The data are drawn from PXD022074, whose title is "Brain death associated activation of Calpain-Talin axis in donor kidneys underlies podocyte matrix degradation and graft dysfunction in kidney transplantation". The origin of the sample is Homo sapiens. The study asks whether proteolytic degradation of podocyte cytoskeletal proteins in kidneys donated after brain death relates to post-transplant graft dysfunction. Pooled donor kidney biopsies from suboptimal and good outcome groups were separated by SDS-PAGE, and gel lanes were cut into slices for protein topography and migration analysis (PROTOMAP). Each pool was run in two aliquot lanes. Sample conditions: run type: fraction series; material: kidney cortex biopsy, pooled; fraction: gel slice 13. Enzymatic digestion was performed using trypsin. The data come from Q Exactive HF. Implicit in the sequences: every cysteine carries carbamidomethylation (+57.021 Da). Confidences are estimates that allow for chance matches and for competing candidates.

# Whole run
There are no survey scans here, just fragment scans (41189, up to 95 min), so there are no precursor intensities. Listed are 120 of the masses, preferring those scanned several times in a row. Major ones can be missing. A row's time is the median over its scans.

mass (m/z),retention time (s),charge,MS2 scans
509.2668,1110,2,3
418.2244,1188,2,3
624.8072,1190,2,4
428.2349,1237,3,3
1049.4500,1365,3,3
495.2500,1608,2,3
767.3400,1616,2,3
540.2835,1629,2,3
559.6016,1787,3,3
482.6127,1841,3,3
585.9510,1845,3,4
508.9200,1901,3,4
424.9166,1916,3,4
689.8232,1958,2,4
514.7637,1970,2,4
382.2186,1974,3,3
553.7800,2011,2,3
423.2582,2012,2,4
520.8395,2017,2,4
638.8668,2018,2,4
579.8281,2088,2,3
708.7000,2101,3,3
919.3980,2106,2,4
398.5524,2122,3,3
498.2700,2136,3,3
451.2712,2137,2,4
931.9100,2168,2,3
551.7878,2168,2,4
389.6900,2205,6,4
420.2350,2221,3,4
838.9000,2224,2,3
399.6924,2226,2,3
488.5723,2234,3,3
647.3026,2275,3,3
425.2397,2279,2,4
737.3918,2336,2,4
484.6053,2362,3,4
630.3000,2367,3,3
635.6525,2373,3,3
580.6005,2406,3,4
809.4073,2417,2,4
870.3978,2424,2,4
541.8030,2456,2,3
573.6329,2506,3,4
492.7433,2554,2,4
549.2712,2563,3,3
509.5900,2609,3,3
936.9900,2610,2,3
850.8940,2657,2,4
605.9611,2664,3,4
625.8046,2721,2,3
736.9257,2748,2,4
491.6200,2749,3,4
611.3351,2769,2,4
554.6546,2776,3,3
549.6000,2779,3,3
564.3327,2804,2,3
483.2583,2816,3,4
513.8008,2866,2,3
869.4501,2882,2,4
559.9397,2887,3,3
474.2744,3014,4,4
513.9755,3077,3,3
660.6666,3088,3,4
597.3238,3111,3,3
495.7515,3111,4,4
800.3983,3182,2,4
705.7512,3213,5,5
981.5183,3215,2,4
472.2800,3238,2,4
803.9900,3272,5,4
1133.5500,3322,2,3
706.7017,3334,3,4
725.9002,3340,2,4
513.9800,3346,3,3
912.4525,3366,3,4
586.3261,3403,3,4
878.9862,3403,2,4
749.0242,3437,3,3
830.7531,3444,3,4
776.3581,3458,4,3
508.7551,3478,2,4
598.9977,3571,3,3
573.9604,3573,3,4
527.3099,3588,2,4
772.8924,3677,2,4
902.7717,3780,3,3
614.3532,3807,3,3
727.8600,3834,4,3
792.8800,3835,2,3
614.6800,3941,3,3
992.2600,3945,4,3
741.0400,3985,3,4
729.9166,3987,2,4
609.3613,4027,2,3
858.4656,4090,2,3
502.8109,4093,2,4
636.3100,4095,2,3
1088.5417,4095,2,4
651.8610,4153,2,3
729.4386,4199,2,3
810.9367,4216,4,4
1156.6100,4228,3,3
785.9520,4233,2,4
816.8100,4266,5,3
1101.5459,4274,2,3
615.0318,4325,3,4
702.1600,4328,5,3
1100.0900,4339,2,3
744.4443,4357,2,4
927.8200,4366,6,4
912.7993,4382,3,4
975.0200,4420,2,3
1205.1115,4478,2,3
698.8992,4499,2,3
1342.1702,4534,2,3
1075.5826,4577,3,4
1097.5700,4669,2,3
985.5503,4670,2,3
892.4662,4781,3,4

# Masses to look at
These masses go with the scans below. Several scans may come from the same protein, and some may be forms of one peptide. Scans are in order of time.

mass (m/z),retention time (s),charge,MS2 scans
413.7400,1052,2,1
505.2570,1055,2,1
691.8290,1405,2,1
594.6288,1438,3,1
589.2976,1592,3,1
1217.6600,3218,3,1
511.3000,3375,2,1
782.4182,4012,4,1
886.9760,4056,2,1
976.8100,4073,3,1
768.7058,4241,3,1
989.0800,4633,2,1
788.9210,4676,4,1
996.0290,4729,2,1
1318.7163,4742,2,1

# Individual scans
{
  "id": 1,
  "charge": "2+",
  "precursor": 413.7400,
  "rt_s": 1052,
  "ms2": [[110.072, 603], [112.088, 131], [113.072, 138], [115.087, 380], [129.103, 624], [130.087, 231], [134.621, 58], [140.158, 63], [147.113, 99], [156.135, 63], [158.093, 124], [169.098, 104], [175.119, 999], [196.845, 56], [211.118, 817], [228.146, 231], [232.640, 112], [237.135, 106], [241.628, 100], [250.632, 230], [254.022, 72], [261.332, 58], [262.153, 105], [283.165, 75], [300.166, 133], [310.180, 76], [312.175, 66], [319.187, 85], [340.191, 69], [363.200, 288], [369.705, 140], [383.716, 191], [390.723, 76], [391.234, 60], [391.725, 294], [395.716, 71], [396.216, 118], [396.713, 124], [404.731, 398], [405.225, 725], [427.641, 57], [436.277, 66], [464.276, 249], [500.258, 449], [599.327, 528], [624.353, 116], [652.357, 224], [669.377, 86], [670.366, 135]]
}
Best hit: ARVHTSR
Match confidence: 90%
Interpreted peaks: 175.119 (y1), 262.153 (y2), 363.200 (y3), 500.258 (y4), 250.632 (y4++), 599.327 (y5), 300.166 (y5++), 228.146 (b2), 464.276 (b4), 232.640 (b4++), 283.165 (b5++), 652.357 (b6), 158.093 (y1-NH3), 241.628 (y4-H2O++), 369.705 (y6-NH3++), 211.118 (b2-NH3), 436.277 (a4), 404.731 (p-H2O++), 405.225 (p-NH3++), 237.135 (internal-VH), 110.072 (immonium H), 112.088 (immonium R-NH3)

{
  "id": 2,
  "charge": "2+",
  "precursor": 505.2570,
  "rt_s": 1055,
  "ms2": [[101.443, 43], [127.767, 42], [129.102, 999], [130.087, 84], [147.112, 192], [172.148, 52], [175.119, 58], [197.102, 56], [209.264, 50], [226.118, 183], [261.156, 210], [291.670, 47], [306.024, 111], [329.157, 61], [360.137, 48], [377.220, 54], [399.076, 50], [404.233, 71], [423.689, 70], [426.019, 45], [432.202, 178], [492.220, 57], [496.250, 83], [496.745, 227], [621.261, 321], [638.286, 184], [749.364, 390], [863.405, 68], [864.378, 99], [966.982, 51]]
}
Best hit: GRDYEKNK
Match confidence: 98%
Interpreted peaks: 147.112 (y1), 261.156 (y2), 329.157 (b3), 492.220 (b4), 621.261 (b5), 749.364 (b6), 863.405 (b7), 432.202 (b7++), 129.102 (y1-H2O), 130.087 (y1-NH3), 197.102 (b2-NH3), 423.689 (b7-NH3++), 496.250 (p-H2O++), 496.745 (p-NH3++)

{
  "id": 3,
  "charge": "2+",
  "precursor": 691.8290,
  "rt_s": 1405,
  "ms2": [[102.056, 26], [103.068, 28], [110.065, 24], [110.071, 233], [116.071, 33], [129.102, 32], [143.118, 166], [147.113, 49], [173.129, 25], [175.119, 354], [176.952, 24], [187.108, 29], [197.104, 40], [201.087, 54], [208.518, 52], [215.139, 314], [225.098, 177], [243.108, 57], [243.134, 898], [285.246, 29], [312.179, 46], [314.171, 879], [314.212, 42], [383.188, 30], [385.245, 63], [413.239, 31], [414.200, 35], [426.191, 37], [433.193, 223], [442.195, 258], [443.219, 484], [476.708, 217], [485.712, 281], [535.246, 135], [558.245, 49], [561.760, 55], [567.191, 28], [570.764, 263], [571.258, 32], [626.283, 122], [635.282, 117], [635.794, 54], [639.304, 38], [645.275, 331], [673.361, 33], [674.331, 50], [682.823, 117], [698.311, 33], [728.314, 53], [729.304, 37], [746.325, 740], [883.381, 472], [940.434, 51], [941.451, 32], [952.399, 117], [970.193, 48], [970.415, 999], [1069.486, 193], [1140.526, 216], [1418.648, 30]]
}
Best hit: LEAVSHTSDMHR
Match confidence: 99%
Interpreted peaks: 175.119 (y1), 312.179 (y2), 443.219 (y3), 558.245 (y4), 645.275 (y5), 746.325 (y6), 883.381 (y7), 442.195 (y7++), 970.415 (y8), 485.712 (y8++), 1069.486 (y9), 535.246 (y9++), 1140.526 (y10), 570.764 (y10++), 635.282 (y11++), 243.134 (b2), 314.171 (b3), 413.239 (b4), 940.434 (b9), 426.191 (y3-NH3), 728.314 (y6-H2O), 729.304 (y6-NH3), 433.193 (y7-H2O++), 952.399 (y8-H2O), 476.708 (y8-H2O++), 561.760 (y10-H2O++), 626.283 (y11-H2O++), 215.139 (a2), 385.245 (a4), 682.823 (p-H2O++), 187.108 (internal-VS), 197.104 (internal-SH-CO), 201.087 (internal-EA), 225.098 (internal-SH), 102.056 (immonium E), 110.071 (immonium H)

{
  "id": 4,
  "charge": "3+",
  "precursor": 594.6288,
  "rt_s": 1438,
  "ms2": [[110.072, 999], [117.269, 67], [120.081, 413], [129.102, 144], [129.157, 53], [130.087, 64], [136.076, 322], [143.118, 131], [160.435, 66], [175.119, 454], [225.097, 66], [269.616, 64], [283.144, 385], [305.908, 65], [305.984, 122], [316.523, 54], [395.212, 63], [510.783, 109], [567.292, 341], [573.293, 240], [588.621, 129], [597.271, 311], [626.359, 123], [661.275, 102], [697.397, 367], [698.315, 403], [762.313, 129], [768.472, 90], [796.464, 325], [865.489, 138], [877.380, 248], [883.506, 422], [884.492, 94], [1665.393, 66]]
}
Best hit: AVGRLEAVSHTSDM[Oxidation]HR
Match confidence: 90%
Interpreted peaks: 175.119 (y1), 661.275 (y5), 762.313 (y6), 626.359 (b6), 697.397 (b7), 796.464 (b8), 883.506 (b9), 510.783 (b10++), 395.212 (y3-CH4SO), 597.271 (y5-CH4SO), 698.315 (y6-CH4SO), 865.489 (b9-H2O), 143.118 (a2), 768.472 (a8), 573.293 (p-CH4SO+++), 588.621 (p-H2O+++), 225.097 (internal-SH), 110.072 (immonium H)

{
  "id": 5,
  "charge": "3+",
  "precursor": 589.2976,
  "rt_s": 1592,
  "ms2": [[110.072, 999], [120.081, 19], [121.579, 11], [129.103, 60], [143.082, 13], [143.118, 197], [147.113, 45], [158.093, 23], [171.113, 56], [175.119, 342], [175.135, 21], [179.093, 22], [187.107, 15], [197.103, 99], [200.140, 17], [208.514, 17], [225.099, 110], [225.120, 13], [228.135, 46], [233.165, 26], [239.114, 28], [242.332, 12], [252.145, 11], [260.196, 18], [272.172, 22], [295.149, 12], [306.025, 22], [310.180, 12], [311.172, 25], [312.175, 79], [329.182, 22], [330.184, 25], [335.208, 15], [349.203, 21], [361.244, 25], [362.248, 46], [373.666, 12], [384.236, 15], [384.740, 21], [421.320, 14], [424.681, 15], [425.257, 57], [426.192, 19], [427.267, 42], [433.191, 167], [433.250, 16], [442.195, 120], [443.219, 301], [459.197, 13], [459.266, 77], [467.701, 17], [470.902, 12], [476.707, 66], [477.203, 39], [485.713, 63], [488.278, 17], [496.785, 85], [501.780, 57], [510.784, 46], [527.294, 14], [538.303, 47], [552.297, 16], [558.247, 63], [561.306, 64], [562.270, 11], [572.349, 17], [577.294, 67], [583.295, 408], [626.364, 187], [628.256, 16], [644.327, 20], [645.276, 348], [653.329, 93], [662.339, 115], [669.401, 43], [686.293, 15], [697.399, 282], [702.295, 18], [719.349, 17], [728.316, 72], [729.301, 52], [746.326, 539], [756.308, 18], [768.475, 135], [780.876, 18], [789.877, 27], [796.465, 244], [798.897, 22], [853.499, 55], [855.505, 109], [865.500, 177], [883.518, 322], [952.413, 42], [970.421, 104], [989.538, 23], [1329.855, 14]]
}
Compared with scan 4, this peptide measures about 15.99 Da lighter. Recurring here: scan 4's b6, b7, b8, b10++ and y1. Shifted by that mass: that scan's y5 to 645.276, y6 to 746.326.
Best hit: AVGRLEAVSHTSDMHR
Match confidence: 99%
Interpreted peaks: 175.119 (y1), 312.175 (y2), 443.219 (y3), 558.247 (y4), 645.276 (y5), 746.326 (y6), 373.666 (y6++), 442.195 (y7++), 970.421 (y8), 485.713 (y8++), 171.113 (b2), 228.135 (b3), 384.236 (b4), 626.364 (b6), 697.399 (b7), 349.203 (b7++), 796.465 (b8), 510.784 (b10++), 561.306 (b11++), 662.339 (b13++), 158.093 (y1-NH3), 295.149 (y2-NH3), 426.192 (y3-NH3), 628.256 (y5-NH3), 728.316 (y6-H2O), 729.301 (y6-NH3), 433.191 (y7-H2O++), 952.413 (y8-H2O), 476.707 (y8-H2O++), 477.203 (y8-NH3++), 789.877 (y14-NH3++), 433.250 (b9-H2O++), 501.780 (b10-H2O++), 552.297 (b11-H2O++), 653.329 (b13-H2O++), 719.349 (b14-NH3++), 143.118 (a2), 200.140 (a3), 669.401 (a7), 768.475 (a8), 583.295 (p-H2O+++), 187.107 (internal-VS), 197.103 (internal-SH-CO), 225.099 (internal-SH), 239.114 (internal-HT), 110.072 (immonium H)

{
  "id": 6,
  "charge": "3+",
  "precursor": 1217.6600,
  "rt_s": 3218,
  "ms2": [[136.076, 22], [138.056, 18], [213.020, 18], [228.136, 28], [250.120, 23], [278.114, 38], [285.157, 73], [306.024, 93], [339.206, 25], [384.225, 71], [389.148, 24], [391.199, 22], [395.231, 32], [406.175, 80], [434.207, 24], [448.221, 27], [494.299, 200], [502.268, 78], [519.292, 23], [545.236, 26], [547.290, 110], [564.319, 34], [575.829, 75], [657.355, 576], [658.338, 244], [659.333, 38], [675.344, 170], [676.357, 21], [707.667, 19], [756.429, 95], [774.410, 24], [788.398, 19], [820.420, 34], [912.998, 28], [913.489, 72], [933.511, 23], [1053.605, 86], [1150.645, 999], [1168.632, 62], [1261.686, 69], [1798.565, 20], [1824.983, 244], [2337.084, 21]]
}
Best hit: no confident match

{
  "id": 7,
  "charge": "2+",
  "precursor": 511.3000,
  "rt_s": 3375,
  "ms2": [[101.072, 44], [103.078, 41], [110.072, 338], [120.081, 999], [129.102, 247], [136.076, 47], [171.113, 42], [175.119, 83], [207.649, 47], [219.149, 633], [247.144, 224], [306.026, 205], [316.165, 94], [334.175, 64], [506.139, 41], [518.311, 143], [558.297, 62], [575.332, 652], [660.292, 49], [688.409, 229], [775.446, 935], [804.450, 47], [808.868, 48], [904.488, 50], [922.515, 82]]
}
Best hit: VFSIGPVFR
Match confidence: 90%
Interpreted peaks: 175.119 (y1), 518.311 (y4), 575.332 (y5), 688.409 (y6), 775.446 (y7), 922.515 (y8), 247.144 (b2), 334.175 (b3), 558.297 (y5-NH3), 316.165 (b3-H2O), 219.149 (a2), 171.113 (internal-IG), 120.081 (immonium F)

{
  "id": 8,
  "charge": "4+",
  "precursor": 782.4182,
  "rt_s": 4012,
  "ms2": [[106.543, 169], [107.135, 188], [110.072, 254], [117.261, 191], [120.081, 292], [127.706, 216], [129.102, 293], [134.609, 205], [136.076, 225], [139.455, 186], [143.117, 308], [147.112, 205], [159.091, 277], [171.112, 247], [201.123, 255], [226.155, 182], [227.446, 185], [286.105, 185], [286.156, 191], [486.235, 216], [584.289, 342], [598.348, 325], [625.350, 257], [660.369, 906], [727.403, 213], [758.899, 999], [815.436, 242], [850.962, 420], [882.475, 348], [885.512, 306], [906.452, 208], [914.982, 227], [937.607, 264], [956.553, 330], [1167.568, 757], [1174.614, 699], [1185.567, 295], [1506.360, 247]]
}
Best hit: LFNHLSAVSESIQALGWVAM[Oxidation]APKPGPYVK
Match confidence: 90%
Interpreted peaks: 147.112 (y1), 660.369 (y6), 885.512 (y8), 956.553 (y9), 1174.614 (y11), 758.899 (y14++), 815.436 (y15++), 850.962 (y16++), 914.982 (y17++), 625.350 (b5), 882.475 (b8), 1185.567 (b11), 129.102 (y1-H2O), 1167.568 (b11-H2O), 584.289 (b11-H2O++), 143.117 (internal-AV-CO), 171.112 (internal-AV), 201.123 (internal-LS), 226.155 (internal-PK), 110.072 (immonium H), 120.081 (immonium F), 136.076 (immonium Y), 159.091 (immonium W)

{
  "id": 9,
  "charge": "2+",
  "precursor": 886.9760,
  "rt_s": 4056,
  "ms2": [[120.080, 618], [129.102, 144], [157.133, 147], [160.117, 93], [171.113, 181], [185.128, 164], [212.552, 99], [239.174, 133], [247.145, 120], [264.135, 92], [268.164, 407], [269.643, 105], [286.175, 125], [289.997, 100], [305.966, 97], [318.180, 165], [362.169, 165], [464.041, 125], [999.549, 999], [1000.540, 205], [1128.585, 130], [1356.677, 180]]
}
Best hit: FRLAGDNPKEEEVLR
Match confidence: 45%
Interpreted peaks: 1356.677 (y12), 999.549 (b9), 1128.585 (b10), 157.133 (internal-LA-CO), 185.128 (internal-LA), 120.080 (immonium F)

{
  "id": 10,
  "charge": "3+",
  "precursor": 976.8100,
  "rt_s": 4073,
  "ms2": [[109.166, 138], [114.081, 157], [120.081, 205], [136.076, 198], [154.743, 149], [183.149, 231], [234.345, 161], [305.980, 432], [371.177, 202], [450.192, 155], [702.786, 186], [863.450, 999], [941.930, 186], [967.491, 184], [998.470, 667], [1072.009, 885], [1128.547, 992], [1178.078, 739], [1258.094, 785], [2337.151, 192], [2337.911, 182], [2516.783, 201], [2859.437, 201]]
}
Best hit: SDPLCVLFLNTSGQQWYEVERTER picked at isotope +1
Match confidence: 90%
Interpreted peaks: 941.930 (y15++), 998.470 (y16++), 1072.009 (y17++), 1128.547 (y18++), 1178.078 (y19++), 1258.094 (y20++), 2337.151 (y19-H2O), 120.081 (immonium F), 136.076 (immonium Y)

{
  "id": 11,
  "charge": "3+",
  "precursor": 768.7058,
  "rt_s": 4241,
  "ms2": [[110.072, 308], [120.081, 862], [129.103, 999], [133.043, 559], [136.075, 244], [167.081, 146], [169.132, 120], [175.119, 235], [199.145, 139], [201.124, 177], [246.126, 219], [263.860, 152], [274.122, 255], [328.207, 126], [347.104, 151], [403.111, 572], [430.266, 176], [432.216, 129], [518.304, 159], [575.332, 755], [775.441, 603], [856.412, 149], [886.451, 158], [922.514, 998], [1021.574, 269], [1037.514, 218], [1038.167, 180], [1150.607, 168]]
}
Compared with scan 7, the neutral mass is about 1282.51 Da heavier. Recurring here: that scan's y1, y4, y5, y7 and y8.
Best hit: QMCICADFEKVFSIGPVFR
Match confidence: 90%
Interpreted peaks: 175.119 (y1), 518.304 (y4), 575.332 (y5), 775.441 (y7), 922.514 (y8), 1021.574 (y9), 886.451 (y15++), 403.111 (b3-NH3), 201.124 (internal-SI), 246.126 (internal-CI-CO), 274.122 (internal-CI), 347.104 (internal-CAD), 120.081 (immonium F), 133.043 (immonium C(cam))

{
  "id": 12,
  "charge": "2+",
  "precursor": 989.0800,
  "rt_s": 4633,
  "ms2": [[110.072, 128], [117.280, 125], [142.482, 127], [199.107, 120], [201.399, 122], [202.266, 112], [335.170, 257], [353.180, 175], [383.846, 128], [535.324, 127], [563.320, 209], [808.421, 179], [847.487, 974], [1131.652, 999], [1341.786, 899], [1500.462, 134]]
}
Best hit: LGIPGPTPLPLLGNVLSYR
Match confidence: 90%
Interpreted peaks: 808.421 (y7), 1131.652 (y10), 1341.786 (y12), 847.487 (y16++), 535.324 (b6), 199.107 (internal-PT), 353.180 (internal-PGPT), 563.320 (internal-PGPTPL)

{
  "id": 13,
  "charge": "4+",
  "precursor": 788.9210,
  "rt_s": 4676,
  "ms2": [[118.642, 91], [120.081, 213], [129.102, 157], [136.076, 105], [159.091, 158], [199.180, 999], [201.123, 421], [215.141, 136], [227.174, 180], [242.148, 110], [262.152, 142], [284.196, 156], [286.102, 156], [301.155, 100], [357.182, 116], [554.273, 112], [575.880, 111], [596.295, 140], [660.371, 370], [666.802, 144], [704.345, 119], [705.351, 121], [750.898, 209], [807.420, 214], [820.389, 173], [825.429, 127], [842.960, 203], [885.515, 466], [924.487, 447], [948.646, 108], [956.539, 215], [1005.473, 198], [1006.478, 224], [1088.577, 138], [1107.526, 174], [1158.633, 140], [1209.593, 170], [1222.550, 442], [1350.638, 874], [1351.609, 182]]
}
Best hit: unassigned

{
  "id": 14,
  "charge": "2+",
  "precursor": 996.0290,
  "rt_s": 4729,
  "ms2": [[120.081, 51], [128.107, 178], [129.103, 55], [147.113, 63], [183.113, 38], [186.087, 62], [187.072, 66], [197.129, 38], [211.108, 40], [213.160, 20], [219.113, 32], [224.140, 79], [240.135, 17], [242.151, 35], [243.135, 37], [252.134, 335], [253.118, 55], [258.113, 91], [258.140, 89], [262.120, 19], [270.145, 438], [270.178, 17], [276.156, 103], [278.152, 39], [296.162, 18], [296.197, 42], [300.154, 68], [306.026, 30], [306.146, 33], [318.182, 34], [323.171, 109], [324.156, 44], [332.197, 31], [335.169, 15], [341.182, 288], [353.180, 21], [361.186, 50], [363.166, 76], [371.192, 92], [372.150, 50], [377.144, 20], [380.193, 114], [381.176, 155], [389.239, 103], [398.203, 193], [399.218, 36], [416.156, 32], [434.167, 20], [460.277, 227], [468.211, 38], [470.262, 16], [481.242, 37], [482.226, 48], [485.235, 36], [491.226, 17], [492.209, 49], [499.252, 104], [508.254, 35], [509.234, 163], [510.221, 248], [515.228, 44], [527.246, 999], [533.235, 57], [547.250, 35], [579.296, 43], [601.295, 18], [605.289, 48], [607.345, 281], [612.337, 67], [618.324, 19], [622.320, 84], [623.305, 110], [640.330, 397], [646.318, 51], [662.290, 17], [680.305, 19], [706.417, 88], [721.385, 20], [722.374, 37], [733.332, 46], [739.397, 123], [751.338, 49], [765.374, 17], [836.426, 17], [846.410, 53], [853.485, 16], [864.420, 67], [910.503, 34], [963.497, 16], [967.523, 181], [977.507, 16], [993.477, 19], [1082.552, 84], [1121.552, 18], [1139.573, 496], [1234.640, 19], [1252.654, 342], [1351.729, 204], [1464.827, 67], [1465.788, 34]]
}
Best hit: no reliable match

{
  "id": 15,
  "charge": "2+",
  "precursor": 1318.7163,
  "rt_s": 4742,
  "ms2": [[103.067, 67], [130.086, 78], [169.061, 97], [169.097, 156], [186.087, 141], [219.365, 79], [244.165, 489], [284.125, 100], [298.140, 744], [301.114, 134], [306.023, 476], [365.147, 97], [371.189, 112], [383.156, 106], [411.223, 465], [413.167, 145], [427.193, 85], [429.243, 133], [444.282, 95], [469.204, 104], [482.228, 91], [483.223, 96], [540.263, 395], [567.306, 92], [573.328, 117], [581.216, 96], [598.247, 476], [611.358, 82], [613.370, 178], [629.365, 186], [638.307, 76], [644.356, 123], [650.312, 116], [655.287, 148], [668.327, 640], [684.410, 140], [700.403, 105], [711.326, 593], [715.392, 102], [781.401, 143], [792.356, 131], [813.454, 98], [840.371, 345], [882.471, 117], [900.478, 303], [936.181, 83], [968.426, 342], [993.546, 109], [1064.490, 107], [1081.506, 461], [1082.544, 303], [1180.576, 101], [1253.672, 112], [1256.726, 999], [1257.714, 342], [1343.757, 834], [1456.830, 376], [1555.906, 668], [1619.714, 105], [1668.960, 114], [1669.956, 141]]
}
Best hit: NADPAELEQIVLSPAFILAAESLPK
Match confidence: 99%
Interpreted peaks: 244.165 (y2), 444.282 (y4), 573.328 (y5), 644.356 (y6), 715.392 (y7), 1256.726 (y12), 1343.757 (y13), 1456.830 (y14), 1555.906 (y15), 1668.960 (y16), 186.087 (b2), 301.114 (b3), 469.204 (b5), 598.247 (b6), 711.326 (b7), 840.371 (b8), 968.426 (b9), 1081.506 (b10), 1180.576 (b11), 130.086 (y1-NH3), 169.061 (b2-NH3), 581.216 (b6-NH3), 1064.490 (b10-NH3), 169.097 (internal-PA), 284.125 (internal-ADP), 298.140 (internal-PAE), 371.189 (internal-LEQ), 411.223 (internal-PAEL), 413.167 (internal-DPAE), 540.263 (internal-PAELE), 613.370 (internal-PAFILA), 668.327 (internal-PAELEQ), 1669.956 (y16 isotope)

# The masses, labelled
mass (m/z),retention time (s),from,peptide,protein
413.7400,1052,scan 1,ARVHTSR,DARS1
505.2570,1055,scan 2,GRDYEKNK,GC
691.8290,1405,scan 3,LEAVSHTSDMHR,CAP1
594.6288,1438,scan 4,AVGRLEAVSHTSDM[Oxidation]HR,CAP1
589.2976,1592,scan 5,AVGRLEAVSHTSDMHR,CAP1
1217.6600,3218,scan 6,unlabelled,-
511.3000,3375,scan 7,VFSIGPVFR,DARS1
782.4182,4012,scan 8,LFNHLSAVSESIQALGWVAM[Oxidation]APKPGPYVK,CAP1
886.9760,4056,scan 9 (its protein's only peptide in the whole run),FRLAGDNPKEEEVLR (only a guess),"TET3, if the peptide is right (rests on one peptide)"
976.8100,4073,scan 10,SDPLCVLFLNTSGQQWYEVERTER picked at isotope +1,CPNE3
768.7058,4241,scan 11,QMCICADFEKVFSIGPVFR,DARS1
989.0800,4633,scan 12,LGIPGPTPLPLLGNVLSYR,CYP3A5
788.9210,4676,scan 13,unlabelled,-
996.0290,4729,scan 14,unlabelled,-
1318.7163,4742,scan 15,NADPAELEQIVLSPAFILAAESLPK,COL6A3

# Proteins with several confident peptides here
- Scans 1, 7 and 11: 3 peptides of Aspartate--tRNA ligase, cytoplasmic (DARS1, P14868). These scans cover residues 64-70 and 255-273 of its 501 residues.
- Scans 3, 4, 5 and 8: 3 peptides of Adenylyl cyclase-associated protein 1 (CAP1, Q01518). These scans cover residues 14-29 and 127-155 of its 475 residues.